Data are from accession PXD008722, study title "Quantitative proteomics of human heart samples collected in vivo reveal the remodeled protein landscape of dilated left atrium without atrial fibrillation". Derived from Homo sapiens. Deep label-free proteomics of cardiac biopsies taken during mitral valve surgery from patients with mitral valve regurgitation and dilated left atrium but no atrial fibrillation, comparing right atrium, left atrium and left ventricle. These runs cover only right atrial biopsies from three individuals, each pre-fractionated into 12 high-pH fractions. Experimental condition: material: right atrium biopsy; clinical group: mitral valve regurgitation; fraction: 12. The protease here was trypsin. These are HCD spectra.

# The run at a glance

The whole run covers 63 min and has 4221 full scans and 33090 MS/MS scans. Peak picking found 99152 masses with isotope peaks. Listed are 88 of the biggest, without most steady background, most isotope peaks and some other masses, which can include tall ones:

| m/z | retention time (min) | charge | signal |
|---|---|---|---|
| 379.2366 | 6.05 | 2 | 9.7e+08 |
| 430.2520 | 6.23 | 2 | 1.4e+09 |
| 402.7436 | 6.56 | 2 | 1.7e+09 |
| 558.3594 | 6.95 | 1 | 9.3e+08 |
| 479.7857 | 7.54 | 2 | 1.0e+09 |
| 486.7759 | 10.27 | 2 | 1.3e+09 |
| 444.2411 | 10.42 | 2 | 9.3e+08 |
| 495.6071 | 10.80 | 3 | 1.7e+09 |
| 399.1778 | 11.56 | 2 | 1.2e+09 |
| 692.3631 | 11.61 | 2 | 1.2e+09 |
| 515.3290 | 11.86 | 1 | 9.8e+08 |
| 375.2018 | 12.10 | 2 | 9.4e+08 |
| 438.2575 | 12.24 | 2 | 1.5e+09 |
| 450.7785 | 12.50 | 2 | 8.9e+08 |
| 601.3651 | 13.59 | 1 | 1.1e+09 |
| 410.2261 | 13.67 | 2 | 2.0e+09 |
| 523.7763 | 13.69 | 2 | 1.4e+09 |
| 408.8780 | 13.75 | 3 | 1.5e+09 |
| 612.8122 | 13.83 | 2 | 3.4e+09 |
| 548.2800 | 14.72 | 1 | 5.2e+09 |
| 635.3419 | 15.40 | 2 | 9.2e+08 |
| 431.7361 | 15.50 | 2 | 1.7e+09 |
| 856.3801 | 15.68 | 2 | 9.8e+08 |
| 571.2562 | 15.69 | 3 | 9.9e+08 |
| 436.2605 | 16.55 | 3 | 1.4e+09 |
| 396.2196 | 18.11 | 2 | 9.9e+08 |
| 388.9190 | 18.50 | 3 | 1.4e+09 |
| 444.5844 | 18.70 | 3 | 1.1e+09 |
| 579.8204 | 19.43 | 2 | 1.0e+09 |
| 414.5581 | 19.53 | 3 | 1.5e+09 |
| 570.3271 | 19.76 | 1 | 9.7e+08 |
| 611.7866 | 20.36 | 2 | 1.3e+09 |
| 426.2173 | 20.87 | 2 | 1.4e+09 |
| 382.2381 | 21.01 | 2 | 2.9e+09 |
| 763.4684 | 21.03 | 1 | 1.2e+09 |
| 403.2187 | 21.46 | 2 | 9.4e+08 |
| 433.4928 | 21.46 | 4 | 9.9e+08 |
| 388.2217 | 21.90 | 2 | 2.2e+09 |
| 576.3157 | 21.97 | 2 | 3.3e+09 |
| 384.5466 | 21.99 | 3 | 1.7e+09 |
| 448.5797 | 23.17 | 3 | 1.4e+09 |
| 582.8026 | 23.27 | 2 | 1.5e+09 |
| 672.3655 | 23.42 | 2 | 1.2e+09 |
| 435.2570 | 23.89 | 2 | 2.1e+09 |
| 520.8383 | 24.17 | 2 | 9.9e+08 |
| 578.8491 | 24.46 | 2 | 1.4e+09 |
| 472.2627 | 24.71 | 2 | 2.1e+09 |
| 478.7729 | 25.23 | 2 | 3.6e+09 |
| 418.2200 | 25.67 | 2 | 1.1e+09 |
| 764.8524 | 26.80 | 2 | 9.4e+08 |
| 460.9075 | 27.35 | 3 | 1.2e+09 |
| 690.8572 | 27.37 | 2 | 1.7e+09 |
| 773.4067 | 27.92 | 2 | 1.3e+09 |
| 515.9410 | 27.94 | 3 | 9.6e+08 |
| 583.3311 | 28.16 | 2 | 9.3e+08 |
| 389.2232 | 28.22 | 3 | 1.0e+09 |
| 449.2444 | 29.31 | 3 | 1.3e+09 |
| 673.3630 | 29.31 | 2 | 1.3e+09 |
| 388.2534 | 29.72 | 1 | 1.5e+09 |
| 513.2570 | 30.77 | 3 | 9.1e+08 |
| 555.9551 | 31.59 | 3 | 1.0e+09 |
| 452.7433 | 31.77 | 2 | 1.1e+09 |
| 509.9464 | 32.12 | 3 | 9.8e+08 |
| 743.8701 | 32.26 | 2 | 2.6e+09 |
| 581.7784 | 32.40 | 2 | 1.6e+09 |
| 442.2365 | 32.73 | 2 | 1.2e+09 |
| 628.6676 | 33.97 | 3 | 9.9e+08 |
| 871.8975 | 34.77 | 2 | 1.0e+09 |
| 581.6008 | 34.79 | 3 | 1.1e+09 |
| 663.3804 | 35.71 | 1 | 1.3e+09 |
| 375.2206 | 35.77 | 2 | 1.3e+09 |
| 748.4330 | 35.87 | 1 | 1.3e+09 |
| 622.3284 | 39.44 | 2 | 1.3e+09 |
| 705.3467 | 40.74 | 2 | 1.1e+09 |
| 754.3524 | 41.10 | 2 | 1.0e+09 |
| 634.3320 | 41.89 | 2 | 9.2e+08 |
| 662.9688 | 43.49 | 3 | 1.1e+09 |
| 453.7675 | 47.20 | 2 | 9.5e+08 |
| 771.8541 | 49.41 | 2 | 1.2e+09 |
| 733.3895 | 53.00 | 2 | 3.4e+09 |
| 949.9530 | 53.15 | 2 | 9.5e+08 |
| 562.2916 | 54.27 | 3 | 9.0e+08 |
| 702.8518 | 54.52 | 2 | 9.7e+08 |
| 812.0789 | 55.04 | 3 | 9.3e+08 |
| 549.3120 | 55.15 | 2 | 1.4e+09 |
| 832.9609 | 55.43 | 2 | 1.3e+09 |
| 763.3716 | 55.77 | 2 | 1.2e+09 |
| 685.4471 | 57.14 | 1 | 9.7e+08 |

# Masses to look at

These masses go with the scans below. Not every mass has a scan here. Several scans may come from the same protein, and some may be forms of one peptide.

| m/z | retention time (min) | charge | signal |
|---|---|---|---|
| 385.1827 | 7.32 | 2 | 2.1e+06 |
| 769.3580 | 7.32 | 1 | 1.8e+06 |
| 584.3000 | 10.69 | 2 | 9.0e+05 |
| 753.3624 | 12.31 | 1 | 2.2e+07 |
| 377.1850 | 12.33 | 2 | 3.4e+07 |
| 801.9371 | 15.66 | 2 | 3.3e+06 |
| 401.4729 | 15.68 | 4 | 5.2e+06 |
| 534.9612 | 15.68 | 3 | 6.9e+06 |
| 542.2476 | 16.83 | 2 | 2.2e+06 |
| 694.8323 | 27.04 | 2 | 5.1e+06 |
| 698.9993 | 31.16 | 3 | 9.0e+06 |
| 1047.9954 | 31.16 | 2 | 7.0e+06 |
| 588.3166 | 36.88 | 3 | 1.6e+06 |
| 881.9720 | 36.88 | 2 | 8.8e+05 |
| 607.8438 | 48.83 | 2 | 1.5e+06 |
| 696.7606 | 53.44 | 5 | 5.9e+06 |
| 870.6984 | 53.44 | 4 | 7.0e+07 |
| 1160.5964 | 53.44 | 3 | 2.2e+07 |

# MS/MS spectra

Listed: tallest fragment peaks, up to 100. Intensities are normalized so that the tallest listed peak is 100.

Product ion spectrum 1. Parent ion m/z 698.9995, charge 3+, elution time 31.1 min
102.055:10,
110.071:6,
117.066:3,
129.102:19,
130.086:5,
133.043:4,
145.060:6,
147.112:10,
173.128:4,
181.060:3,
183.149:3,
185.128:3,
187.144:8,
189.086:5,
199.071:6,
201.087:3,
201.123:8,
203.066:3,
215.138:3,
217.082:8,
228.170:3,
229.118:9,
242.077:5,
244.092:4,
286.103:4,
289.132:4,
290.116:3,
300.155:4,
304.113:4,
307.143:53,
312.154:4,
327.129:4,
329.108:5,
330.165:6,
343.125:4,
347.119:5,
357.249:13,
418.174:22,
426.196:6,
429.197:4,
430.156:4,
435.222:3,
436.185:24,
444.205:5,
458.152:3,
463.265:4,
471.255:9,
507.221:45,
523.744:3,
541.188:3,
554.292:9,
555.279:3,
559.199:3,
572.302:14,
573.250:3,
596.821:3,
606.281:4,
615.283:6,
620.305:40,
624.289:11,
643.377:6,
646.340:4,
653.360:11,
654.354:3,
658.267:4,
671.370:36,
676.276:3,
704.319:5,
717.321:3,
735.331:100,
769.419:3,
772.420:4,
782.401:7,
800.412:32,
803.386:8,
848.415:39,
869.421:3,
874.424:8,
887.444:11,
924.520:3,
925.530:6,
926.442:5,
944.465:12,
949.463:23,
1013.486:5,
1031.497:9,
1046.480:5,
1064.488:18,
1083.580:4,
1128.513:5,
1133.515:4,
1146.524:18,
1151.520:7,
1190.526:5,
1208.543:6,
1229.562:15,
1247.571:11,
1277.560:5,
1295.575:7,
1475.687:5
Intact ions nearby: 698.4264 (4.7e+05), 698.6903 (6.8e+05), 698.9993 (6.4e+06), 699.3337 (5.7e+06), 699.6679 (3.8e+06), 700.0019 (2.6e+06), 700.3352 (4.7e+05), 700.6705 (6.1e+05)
Assigned peaks: 147.112 = y1 | 307.143 = y2 | 436.185 = y3 | 507.221 = y4 | 620.305 = y5 | 735.331 = y6 | 848.415 = y7 | 949.463 = y8 | 1064.488 = y9 | 1151.520 = y10 | 1208.543 = y11 | 1295.575 = y12 | 228.170 = b2 | 471.255 = b4 | 572.302 = b5 | 671.370 = b6 | 800.412 = b7 | 887.444 = b8 | 944.465 = b9 | 1031.497 = b10 | 1146.524 = b11 | 1247.571 = b12 | 624.289 = b12^2 | 1475.687 = b14 | 129.102 = y1-18 | 130.086 = y1-17 | 289.132 = y2-18 | 290.116 = y2-17 | 418.174 = y3-18 | 717.321 = y6-18 | 1046.480 = y9-18 | 523.744 = y9-18^2 | 1133.515 = y10-18 | 1190.526 = y11-18 | 1277.560 = y12-18 | 554.292 = b5-18 | 555.279 = b5-17 | 653.360 = b6-18 | 782.401 = b7-18 | 435.222 = b8-18^2 | 1013.486 = b10-18 | 1128.513 = b11-18 | 1229.562 = b12-18 | 615.283 = b12-18^2 | 643.377 = a6 | 772.420 = a7 | 117.066 = SG-28 internal | 145.060 = SG internal | 173.128 = TV-28 internal | 185.128 = LA internal | 187.144 = TL-28 internal | 189.086 = ES-28 internal | 199.071 = ES-18 internal | 201.087 = AE internal | 201.123 = TV internal | 203.066 = SD internal | 215.138 = TL internal | 217.082 = ES internal | 229.118 = VE internal | 244.092 = NE internal | 286.103 = SDT-18 internal | 300.155 = DLA internal | 304.113 = SDT internal | 312.154 = ETV-18 internal | 330.165 = ETV internal | 347.119 = SGSD internal | 429.197 = DLAE internal | 444.205 = VNET internal | 102.055 = immonium E | 133.043 = immonium C(cam)
Proposed peptide: KVNETVESGSDTLDLAEC[Carbamidomethyl]K (near certain)
From: Leucine-rich repeat-containing protein 20 (LRRC20, Q8TCA0)

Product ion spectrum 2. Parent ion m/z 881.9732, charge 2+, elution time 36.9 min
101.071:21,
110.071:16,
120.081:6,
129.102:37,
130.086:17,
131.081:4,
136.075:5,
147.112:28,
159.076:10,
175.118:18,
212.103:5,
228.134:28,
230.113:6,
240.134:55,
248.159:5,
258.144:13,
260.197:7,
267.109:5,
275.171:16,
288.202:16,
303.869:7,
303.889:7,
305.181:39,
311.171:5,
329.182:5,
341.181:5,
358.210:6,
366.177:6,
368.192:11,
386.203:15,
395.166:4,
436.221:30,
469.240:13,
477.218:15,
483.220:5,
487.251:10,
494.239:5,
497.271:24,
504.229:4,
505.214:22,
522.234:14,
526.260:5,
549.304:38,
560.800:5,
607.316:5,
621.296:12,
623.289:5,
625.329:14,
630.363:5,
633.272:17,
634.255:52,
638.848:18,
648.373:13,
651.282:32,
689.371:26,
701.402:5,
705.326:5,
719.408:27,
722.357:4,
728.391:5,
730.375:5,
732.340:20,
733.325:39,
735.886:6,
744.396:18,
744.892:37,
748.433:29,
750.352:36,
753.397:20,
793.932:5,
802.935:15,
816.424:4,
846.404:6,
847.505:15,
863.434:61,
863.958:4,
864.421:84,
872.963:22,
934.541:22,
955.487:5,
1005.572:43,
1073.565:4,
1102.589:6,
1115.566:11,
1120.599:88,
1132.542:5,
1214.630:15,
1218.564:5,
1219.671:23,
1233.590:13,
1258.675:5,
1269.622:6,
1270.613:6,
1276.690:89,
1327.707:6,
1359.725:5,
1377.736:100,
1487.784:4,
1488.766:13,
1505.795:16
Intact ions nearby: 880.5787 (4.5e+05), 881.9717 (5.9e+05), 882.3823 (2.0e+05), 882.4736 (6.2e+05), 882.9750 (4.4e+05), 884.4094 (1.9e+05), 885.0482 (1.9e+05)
Assigned peaks: 147.112 = y1 | 248.159 = y2 | 305.181 = y3 | 436.221 = y4 | 549.304 = y5 | 648.373 = y6 | 719.408 = y7 | 847.505 = y8 | 934.541 = y9 | 1005.572 = y10 | 1120.599 = y11 | 560.800 = y11^2 | 1219.671 = y12 | 1276.690 = y13 | 638.848 = y13^2 | 1377.736 = y14 | 689.371 = y14^2 | 1505.795 = y15 | 753.397 = y15^2 | 802.935 = y16^2 | 159.076 = b2 | 258.144 = b3 | 386.203 = b4 | 487.251 = b5 | 1115.566 = b12 | 1214.630 = b13 | 1327.707 = b14 | 129.102 = y1-18 | 130.086 = y1-17 | 630.363 = y6-18 | 701.402 = y7-18 | 1102.589 = y11-18 | 1258.675 = y13-18 | 1359.725 = y14-18 | 1487.784 = y15-18 | 1488.766 = y15-17 | 744.396 = y15-18^2 | 744.892 = y15-17^2 | 793.932 = y16-18^2 | 240.134 = b3-18 | 368.192 = b4-18 | 469.240 = b5-18 | 526.260 = b6-18 | 625.329 = b7-18 | 131.081 = a2 | 358.210 = a4 | 872.963 = p-18^2 | 212.103 = QT-18 internal | 228.134 = VQ internal | 230.113 = QT internal | 311.171 = TVQ-18 internal | 329.182 = TVQ internal | 101.071 = immonium Q
Proposed peptide: GTVQTGVDASKAVLMGTK (near certain)
From: Perilipin-4 (PLIN4, Q96Q06)

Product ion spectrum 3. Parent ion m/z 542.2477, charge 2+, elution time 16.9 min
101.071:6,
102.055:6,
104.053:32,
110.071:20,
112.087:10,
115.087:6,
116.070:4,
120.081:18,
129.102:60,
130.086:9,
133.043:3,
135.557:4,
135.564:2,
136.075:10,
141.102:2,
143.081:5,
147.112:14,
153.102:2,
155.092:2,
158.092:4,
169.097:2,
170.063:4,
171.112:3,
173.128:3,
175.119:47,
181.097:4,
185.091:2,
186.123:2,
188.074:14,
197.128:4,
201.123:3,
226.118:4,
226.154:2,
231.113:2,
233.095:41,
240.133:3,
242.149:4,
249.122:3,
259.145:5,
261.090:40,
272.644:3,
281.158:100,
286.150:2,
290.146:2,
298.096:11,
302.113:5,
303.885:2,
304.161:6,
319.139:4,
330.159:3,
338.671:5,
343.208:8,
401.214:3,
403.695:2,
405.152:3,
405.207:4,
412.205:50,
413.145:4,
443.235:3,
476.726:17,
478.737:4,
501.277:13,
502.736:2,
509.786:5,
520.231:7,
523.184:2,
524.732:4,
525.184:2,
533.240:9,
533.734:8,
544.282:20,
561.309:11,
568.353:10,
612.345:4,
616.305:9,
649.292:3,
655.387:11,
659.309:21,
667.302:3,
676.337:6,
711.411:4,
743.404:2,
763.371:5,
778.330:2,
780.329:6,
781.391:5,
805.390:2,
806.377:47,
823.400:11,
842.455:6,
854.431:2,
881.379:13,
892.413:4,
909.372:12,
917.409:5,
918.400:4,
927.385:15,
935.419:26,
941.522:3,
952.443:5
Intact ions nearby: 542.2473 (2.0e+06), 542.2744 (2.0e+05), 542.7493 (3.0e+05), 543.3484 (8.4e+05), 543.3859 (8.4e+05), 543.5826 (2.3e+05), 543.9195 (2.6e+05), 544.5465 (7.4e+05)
Assigned peaks: 175.119 = y1 | 304.161 = y2 | 561.309 = y4 | 281.158 = y4^2 | 676.337 = y5 | 338.671 = y5^2 | 823.400 = y6 | 412.205 = y6^2 | 952.443 = y7 | 476.726 = y7^2 | 261.090 = b2 | 523.184 = b4 | 780.329 = b6 | 909.372 = b7 | 158.092 = y1-17 | 286.150 = y2-18 | 443.235 = y3-17 | 544.282 = y4-17 | 272.644 = y4-17^2 | 659.309 = y5-17 | 330.159 = y5-17^2 | 805.390 = y6-18 | 806.377 = y6-17 | 403.695 = y6-17^2 | 935.419 = y7-17 | 233.095 = a2 | 881.379 = a7 | 533.240 = p-18^2 | 533.734 = p-17^2 | 102.055 = immonium E | 104.053 = immonium M | 112.087 = immonium R-17 | 120.081 = immonium F
Proposed peptide: MEFDTRER (near certain)
From: NADH dehydrogenase [ubiquinone] iron-sulfur protein 4, mitochondrial (NDUFS4, O43181)

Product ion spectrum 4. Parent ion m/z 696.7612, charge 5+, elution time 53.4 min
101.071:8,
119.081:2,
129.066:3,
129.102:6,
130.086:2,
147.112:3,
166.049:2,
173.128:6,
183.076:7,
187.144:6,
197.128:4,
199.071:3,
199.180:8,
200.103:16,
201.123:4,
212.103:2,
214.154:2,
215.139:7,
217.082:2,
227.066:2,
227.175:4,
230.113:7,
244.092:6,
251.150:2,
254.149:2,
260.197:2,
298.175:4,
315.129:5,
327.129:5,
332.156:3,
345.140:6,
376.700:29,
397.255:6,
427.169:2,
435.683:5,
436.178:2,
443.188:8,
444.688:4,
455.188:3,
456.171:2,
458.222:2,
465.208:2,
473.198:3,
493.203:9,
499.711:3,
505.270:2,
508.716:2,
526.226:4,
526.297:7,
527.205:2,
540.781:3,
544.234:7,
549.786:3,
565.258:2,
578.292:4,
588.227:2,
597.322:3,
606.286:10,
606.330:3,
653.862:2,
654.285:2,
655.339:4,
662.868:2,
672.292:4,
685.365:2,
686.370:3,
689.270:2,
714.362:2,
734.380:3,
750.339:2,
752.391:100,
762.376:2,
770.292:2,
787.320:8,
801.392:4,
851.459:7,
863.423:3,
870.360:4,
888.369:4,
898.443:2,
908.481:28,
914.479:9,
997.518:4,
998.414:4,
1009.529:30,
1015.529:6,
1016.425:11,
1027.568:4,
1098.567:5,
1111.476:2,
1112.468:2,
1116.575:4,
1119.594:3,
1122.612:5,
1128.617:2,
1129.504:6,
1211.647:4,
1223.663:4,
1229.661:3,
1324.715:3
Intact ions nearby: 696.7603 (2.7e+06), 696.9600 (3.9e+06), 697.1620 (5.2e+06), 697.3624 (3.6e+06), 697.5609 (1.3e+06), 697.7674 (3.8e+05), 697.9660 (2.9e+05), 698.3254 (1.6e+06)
Assigned peaks: 147.112 = y1 | 260.197 = y2 | 397.255 = y3 | 526.297 = y4 | 655.339 = y5 | 752.391 = y6 | 376.700 = y6^2 | 851.459 = y7 | 908.481 = y8 | 1009.529 = y9 | 505.270 = y9^2 | 1122.612 = y10 | 1223.663 = y11 | 1324.715 = y12 | 1119.594 = y20^2 | 200.103 = b2 | 315.129 = b3 | 443.188 = b4 | 544.234 = b5 | 672.292 = b6 | 787.320 = b7 | 888.369 = b8 | 1016.425 = b9 | 1129.504 = b10 | 129.102 = y1-18 | 130.086 = y1-17 | 734.380 = y6-18 | 183.076 = b2-17 | 526.226 = b5-18 | 527.205 = b5-17 | 654.285 = b6-18 | 770.292 = b7-17 | 870.360 = b8-18 | 998.414 = b9-18 | 173.128 = TV-28 internal | 187.144 = IT-28 internal | 197.128 = VP internal | 199.071 = DT-18 internal | 199.180 = LI-28 internal | 201.123 = TV internal | 212.103 = QT-18 internal | 215.139 = IT internal | 217.082 = DT internal | 227.175 = LI internal | 230.113 = QT internal | 244.092 = QD internal | 251.150 = HI internal | 254.149 = GVP internal | 327.129 = DQT-18 internal | 345.140 = DQT internal | 458.222 = DTQL internal | 473.198 = QDQT internal | 493.203 = PEEH internal | 606.286 = PEEHI internal | 101.071 = immonium Q
Proposed peptide: AQDQTQDTQLITVDEKLDITTLTGVPEEHIK (near certain)
From: NADH dehydrogenase [ubiquinone] iron-sulfur protein 4, mitochondrial (NDUFS4, O43181)

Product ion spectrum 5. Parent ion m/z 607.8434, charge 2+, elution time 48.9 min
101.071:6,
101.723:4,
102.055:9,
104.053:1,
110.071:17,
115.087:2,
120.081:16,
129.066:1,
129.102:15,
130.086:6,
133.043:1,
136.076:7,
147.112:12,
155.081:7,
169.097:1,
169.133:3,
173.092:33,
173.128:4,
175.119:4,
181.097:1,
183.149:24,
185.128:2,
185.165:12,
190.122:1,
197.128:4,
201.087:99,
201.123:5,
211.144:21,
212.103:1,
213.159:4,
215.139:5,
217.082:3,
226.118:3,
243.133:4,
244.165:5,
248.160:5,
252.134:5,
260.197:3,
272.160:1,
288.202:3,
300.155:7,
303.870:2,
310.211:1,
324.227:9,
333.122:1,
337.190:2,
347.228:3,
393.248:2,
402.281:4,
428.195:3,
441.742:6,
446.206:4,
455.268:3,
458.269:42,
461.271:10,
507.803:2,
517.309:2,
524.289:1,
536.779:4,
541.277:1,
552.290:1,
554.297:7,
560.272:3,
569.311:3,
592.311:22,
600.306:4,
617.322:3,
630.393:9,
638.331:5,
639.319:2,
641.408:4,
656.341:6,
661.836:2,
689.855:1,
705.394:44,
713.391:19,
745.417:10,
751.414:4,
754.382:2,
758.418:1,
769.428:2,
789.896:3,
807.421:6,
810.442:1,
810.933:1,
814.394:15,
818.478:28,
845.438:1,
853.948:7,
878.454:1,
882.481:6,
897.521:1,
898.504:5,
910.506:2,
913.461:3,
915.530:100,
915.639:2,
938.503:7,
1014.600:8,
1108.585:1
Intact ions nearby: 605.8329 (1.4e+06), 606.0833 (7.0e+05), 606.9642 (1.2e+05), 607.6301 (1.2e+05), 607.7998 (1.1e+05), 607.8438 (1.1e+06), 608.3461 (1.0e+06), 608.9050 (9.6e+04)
Assigned peaks: 147.112 = y1 | 260.197 = y2 | 347.228 = y3 | 461.271 = y4 | 592.311 = y5 | 705.394 = y6 | 818.478 = y7 | 915.530 = y8 | 458.269 = y8^2 | 1014.600 = y9 | 507.803 = y9^2 | 201.087 = b2 | 300.155 = b3 | 129.102 = y1-18 | 130.086 = y1-17 | 897.521 = y8-18 | 898.504 = y8-17 | 173.092 = a2 | 272.160 = a3 | 169.133 = VP-28 internal | 173.128 = SI-28 internal | 183.149 = PL-28 internal | 197.128 = VP internal | 201.123 = SI internal | 211.144 = PL internal | 310.211 = VPL internal | 324.227 = PLI internal | 333.122 = MNS internal | 446.206 = IMNS internal | 455.268 = PLIM internal | 569.311 = PLIMN internal | 656.341 = PLIMNS internal | 102.055 = immonium E | 104.053 = immonium M
Proposed peptide: AEVPLIMNSIK (near certain)
From: Protein N-terminal asparagine amidohydrolase (NTAN1, Q96AB6)

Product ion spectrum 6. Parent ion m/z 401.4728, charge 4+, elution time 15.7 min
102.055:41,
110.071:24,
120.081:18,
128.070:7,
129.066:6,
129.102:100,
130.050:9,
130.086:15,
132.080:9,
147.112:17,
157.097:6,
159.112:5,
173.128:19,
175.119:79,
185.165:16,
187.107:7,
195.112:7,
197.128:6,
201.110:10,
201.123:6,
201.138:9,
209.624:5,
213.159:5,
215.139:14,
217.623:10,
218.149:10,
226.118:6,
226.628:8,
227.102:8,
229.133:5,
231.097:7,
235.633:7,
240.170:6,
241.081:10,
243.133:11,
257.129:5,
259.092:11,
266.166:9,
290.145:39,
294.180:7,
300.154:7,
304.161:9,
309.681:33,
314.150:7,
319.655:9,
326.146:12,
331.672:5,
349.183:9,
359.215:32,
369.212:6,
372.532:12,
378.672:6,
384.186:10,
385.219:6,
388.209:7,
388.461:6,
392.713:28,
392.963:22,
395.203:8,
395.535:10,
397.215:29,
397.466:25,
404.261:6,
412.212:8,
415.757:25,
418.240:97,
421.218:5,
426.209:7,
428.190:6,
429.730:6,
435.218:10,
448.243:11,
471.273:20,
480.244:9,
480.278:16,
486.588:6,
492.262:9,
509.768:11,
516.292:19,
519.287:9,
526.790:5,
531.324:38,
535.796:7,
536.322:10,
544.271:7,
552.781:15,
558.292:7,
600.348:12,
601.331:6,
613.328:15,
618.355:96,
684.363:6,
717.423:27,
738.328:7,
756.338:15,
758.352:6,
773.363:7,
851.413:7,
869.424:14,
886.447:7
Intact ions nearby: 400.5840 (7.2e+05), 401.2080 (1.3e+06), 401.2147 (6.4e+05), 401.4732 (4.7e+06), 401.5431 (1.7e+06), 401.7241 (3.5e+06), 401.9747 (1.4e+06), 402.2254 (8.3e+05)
Assigned peaks: 147.112 = y1 | 218.149 = y2 | 159.112 = y3^2 | 531.324 = y5 | 266.166 = y5^2 | 717.423 = y7 | 359.215 = y7^2 | 516.292 = y11^2 | 886.447 = b10 | 129.102 = y1-18 | 130.086 = y1-17 | 201.123 = y2-17 | 869.424 = b10-17 | 435.218 = b10-17^2 | 684.363 = b15-18^2 | 397.215 = p-17^4 | 397.466 = p-17^4 M+1
Proposed peptide: AKDAVSSGVASVVDVAK (very likely)
From: Perilipin-4 (PLIN4, Q96Q06)

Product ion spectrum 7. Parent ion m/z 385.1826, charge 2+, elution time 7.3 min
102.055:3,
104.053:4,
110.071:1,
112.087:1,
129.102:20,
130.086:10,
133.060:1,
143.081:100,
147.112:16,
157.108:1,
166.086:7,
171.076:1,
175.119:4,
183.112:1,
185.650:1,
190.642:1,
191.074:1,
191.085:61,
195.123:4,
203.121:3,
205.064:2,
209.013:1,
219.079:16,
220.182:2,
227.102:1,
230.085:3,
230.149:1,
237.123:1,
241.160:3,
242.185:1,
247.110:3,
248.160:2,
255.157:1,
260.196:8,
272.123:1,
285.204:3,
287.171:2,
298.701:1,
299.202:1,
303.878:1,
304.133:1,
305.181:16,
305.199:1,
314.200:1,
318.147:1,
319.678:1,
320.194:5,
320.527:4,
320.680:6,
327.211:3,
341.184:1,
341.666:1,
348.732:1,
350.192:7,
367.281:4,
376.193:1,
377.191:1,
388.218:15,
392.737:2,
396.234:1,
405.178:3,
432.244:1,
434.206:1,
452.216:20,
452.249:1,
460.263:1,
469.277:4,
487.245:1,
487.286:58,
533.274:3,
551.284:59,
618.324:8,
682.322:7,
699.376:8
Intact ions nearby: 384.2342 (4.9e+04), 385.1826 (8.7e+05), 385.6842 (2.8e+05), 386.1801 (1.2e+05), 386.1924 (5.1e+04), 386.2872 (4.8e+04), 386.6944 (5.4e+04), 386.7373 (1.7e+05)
Assigned peaks: 147.112 = y1 | 248.160 = y2 | 305.181 = y3 | 452.216 = y4 | 551.284 = y5 | 682.322 = y6 | 341.666 = y6^2 | 219.079 = b2 | 318.147 = b3 | 129.102 = y1-18 | 130.086 = y1-17 | 230.149 = y2-18 | 287.171 = y3-18 | 388.218 = y4-64 | 434.206 = y4-18 | 487.286 = y5-64 | 533.274 = y5-18 | 618.324 = y6-64 | 191.085 = a2 | 205.064 = M[Oxidation]G internal | 247.110 = VM[Oxidation] internal | 304.133 = VM[Oxidation]G internal | 405.178 = VM[Oxidation]GT internal | 104.053 = immonium M
Proposed peptide: SMVM[Oxidation]GTK (near certain)
From: Perilipin-4 (PLIN4, Q96Q06)

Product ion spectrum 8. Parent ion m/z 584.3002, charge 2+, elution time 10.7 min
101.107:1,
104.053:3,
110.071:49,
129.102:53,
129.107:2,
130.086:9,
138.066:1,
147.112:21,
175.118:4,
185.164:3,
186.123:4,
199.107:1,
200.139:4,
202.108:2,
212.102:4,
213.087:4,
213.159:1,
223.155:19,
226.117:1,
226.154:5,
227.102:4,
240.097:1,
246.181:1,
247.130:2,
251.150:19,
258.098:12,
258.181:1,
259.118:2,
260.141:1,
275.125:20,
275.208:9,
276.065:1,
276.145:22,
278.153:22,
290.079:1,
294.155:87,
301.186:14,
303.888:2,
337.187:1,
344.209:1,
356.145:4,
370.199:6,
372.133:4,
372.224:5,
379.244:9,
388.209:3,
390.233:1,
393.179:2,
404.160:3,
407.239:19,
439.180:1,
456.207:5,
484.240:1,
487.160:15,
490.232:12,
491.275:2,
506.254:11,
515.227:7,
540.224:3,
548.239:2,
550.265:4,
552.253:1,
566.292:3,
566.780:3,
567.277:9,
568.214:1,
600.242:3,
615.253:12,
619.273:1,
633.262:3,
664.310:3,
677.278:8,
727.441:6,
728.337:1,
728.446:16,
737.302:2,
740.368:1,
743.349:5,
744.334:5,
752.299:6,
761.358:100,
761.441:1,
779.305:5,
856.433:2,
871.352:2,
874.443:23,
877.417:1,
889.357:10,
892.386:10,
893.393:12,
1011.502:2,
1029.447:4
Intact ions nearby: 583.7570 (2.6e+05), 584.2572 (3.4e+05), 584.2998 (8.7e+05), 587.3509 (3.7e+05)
Assigned peaks: 147.112 = y1 | 275.208 = y2 | 390.233 = y3 | 550.265 = y4 | 664.310 = y5 | 761.358 = y6 | 874.443 = y7 | 1011.502 = y8 | 506.254 = y8^2 | 294.155 = b3 | 407.239 = b4 | 893.393 = b8 | 130.086 = y1-17 | 258.181 = y2-17 | 372.224 = y3-18 | 743.349 = y6-18 | 744.334 = y6-17 | 856.433 = y7-18 | 276.145 = b3-18 | 129.102 = a2 | 379.244 = a4 | 212.102 = PN internal | 223.155 = HI-28 internal | 251.150 = HI internal | 276.065 = C[Carbamidomethyl]D internal | 372.133 = PNC[Carbamidomethyl] internal | 404.160 = C[Carbamidomethyl]DK internal | 487.160 = PNC[Carbamidomethyl]D internal | 615.253 = PNC[Carbamidomethyl]DK internal | 101.107 = immonium K | 110.071 = immonium H
Proposed peptide: GVHIPNC[Carbamidomethyl]DKK (near certain)
From: Insulin-like growth factor-binding protein 3 (IGFBP3, P17936)

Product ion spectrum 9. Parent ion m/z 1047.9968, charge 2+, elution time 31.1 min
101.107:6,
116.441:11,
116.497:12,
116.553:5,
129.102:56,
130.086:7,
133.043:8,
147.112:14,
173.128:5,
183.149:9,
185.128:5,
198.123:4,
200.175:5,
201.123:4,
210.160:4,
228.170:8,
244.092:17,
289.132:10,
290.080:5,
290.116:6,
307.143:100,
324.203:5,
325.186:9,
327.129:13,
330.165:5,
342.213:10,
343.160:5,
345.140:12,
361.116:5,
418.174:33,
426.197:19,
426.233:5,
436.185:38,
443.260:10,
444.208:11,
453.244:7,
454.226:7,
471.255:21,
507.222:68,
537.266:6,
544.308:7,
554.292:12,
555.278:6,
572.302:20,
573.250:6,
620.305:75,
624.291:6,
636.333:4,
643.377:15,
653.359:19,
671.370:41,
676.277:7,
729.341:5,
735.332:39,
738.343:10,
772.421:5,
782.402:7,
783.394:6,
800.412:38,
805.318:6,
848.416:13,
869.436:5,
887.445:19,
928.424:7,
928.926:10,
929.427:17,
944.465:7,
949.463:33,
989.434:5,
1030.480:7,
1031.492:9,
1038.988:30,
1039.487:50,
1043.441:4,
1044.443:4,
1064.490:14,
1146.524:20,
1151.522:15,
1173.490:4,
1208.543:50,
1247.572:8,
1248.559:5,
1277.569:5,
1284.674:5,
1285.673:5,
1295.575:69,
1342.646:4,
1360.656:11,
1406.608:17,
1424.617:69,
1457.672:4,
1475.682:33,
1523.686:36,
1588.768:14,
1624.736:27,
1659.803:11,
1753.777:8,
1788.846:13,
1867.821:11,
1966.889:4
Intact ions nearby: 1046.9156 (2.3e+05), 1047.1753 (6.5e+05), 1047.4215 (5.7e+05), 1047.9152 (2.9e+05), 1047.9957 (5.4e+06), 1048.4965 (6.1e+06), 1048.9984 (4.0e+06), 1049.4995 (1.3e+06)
The same neutral mass as scan 1, at another charge and at about the same time. Shared peaks include that scan's y5, y6, y7, y8, y9, y10, y11 and y12.
Assigned peaks: 147.112 = y1 | 307.143 = y2 | 436.185 = y3 | 507.222 = y4 | 620.305 = y5 | 735.332 = y6 | 848.416 = y7 | 949.463 = y8 | 1064.490 = y9 | 1151.522 = y10 | 1208.543 = y11 | 1295.575 = y12 | 1424.617 = y13 | 1523.686 = y14 | 1624.736 = y15 | 1753.777 = y16 | 1867.821 = y17 | 1966.889 = y18 | 228.170 = b2 | 342.213 = b3 | 471.255 = b4 | 572.302 = b5 | 671.370 = b6 | 800.412 = b7 | 887.445 = b8 | 944.465 = b9 | 1031.492 = b10 | 1146.524 = b11 | 1247.572 = b12 | 624.291 = b12^2 | 1360.656 = b13 | 1475.682 = b14 | 738.343 = b14^2 | 1588.768 = b15 | 1659.803 = b16 | 1788.846 = b17 | 129.102 = y1-18 | 130.086 = y1-17 | 289.132 = y2-18 | 290.116 = y2-17 | 418.174 = y3-18 | 1277.569 = y12-18 | 1406.608 = y13-18 | 210.160 = b2-18 | 324.203 = b3-18 | 325.186 = b3-17 | 453.244 = b4-18 | 454.226 = b4-17 | 554.292 = b5-18 | 555.278 = b5-17 | 653.359 = b6-18 | 782.402 = b7-18 | 783.394 = b7-17 | 869.436 = b8-18 | 1342.646 = b13-18 | 1457.672 = b14-18 | 729.341 = b14-18^2 | 101.107 = a1 | 200.175 = a2 | 443.260 = a4 | 544.308 = a5 | 643.377 = a6 | 772.421 = a7 | 1038.988 = p-18^2 | 1039.487 = p-17^2 | 173.128 = TV-28 internal | 185.128 = LA internal | 201.123 = TV internal | 244.092 = NE internal | 290.080 = EC[Carbamidomethyl] internal | 327.129 = NET-18 internal | 330.165 = ETV internal | 343.160 = VNE internal | 345.140 = NET internal | 361.116 = AEC[Carbamidomethyl] internal | 444.208 = VNET internal | 133.043 = immonium C(cam)
Proposed peptide: KVNETVESGSDTLDLAEC[Carbamidomethyl]K (near certain)
From: Leucine-rich repeat-containing protein 20 (LRRC20, Q8TCA0)

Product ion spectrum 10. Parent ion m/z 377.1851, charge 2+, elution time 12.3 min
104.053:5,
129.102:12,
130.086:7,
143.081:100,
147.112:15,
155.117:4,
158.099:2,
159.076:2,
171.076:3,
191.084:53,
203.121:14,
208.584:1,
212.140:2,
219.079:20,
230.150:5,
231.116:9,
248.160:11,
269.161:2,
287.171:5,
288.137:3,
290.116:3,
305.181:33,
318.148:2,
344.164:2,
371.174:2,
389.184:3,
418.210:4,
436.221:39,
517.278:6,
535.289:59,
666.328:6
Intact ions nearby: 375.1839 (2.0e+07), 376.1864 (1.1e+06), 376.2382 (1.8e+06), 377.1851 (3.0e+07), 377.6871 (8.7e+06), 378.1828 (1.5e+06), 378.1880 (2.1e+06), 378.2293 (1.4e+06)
Compared with scan 7, the neutral mass is about 16.00 Da lighter. The peaks in common include that scan's b2, b3, y1, y2 and y3. Shifted by that mass: scan 7's y4 to 436.221, y5 to 535.289, y6 to 666.328.
Assigned peaks: 147.112 = y1 | 248.160 = y2 | 305.181 = y3 | 436.221 = y4 | 535.289 = y5 | 666.328 = y6 | 219.079 = b2 | 318.148 = b3 | 129.102 = y1-18 | 130.086 = y1-17 | 230.150 = y2-18 | 287.171 = y3-18 | 418.210 = y4-18 | 517.278 = y5-18 | 191.084 = a2 | 159.076 = GT internal | 203.121 = MV-28 internal | 231.116 = MV internal | 288.137 = VMG internal | 290.116 = MGT internal | 389.184 = VMGT internal | 104.053 = immonium M
Proposed peptide: SMVMGTK (near certain)
From: Perilipin-4 (PLIN4, Q96Q06)

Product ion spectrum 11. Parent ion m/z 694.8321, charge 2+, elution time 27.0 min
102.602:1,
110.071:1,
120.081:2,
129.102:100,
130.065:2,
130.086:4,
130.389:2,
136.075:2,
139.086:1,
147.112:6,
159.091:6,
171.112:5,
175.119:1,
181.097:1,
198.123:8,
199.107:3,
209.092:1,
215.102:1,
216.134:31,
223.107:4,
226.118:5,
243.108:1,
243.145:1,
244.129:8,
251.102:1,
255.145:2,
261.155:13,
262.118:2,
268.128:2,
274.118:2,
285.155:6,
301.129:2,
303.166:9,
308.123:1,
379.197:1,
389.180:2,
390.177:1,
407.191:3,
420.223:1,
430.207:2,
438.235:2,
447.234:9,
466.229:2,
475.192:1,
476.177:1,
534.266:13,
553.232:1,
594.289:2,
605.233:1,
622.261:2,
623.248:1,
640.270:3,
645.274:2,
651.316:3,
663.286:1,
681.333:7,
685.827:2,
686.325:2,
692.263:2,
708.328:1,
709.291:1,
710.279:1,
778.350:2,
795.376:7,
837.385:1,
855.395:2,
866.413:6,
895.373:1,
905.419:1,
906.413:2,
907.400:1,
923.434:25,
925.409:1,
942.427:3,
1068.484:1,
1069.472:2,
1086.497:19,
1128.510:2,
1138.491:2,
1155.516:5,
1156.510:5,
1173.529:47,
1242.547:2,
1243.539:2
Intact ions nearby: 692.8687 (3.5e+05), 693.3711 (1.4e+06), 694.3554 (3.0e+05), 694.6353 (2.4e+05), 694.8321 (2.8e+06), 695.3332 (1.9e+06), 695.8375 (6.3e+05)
Assigned peaks: 147.112 = y1 | 261.155 = y2 | 447.234 = y3 | 534.266 = y4 | 681.333 = y5 | 795.376 = y6 | 866.413 = y7 | 923.434 = y8 | 1086.497 = y9 | 1173.529 = y10 | 651.316 = y11^2 | 216.134 = b2 | 303.166 = b3 | 466.229 = b4 | 594.289 = b6 | 708.328 = b7 | 855.395 = b8 | 942.427 = b9 | 1128.510 = b10 | 1242.547 = b11 | 129.102 = y1-18 | 130.086 = y1-17 | 243.145 = y2-18 | 244.129 = y2-17 | 430.207 = y3-17 | 778.350 = y6-17 | 905.419 = y8-18 | 906.413 = y8-17 | 1068.484 = y9-18 | 1069.472 = y9-17 | 1155.516 = y10-18 | 1156.510 = y10-17 | 198.123 = b2-18 | 199.107 = b2-17 | 285.155 = b3-18 | 837.385 = b8-18 | 925.409 = b9-17 | 438.235 = a4 | 685.827 = p-18^2 | 686.325 = p-17^2 | 223.107 = SY-28 internal | 243.108 = GAN internal | 251.102 = SY internal | 262.118 = NF internal | 274.118 = SW internal | 301.129 = WN internal | 308.123 = SYG internal | 379.197 = KSY internal | 390.177 = GANF internal | 120.081 = immonium F | 136.075 = immonium Y | 159.091 = immonium W
Proposed peptide: SKSYGANFSWNK (near certain)
From: NADH dehydrogenase [ubiquinone] iron-sulfur protein 4, mitochondrial (NDUFS4, O43181)

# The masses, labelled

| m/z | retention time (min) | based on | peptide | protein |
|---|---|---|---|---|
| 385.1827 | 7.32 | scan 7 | SMVM[Oxidation]GTK | PLIN4 |
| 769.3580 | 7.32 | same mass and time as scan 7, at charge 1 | SMVM[Oxidation]GTK | PLIN4 |
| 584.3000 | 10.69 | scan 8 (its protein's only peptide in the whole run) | GVHIPNC[Carbamidomethyl]DKK | IGFBP3 (rests on one peptide) |
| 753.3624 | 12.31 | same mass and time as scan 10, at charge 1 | SMVMGTK | PLIN4 |
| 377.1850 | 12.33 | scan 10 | SMVMGTK | PLIN4 |
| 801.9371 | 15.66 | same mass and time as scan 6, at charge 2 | AKDAVSSGVASVVDVAK | PLIN4 |
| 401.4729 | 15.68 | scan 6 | AKDAVSSGVASVVDVAK | PLIN4 |
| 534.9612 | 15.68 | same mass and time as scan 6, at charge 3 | AKDAVSSGVASVVDVAK | PLIN4 |
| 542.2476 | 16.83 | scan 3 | MEFDTRER | NDUFS4 |
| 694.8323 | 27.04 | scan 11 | SKSYGANFSWNK | NDUFS4 |
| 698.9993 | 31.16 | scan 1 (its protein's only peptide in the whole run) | KVNETVESGSDTLDLAEC[Carbamidomethyl]K | LRRC20 (rests on one peptide) |
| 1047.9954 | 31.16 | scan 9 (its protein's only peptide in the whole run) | KVNETVESGSDTLDLAEC[Carbamidomethyl]K | LRRC20 (rests on one peptide) |
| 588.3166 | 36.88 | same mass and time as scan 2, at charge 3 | GTVQTGVDASKAVLMGTK | PLIN4 |
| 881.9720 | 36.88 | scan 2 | GTVQTGVDASKAVLMGTK | PLIN4 |
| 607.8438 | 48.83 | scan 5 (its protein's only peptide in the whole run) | AEVPLIMNSIK | NTAN1 (rests on one peptide) |
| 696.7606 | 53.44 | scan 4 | AQDQTQDTQLITVDEKLDITTLTGVPEEHIK | NDUFS4 |
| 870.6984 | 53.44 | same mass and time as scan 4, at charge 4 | AQDQTQDTQLITVDEKLDITTLTGVPEEHIK | NDUFS4 |
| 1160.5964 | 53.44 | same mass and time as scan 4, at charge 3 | AQDQTQDTQLITVDEKLDITTLTGVPEEHIK | NDUFS4 |

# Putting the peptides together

- Scans 2, 6, 7 and 10: 3 peptides of Perilipin-4 (PLIN4, Q96Q06). These scans cover residues 102-118, 394-400 and 977-994 of its 1371 residues.
- Scans 3, 4 and 11: 3 peptides of NADH dehydrogenase [ubiquinone] iron-sulfur protein 4, mitochondrial (NDUFS4, O43181). These scans cover residues 43-73, 99-106 and 157-168 of its 175 residues.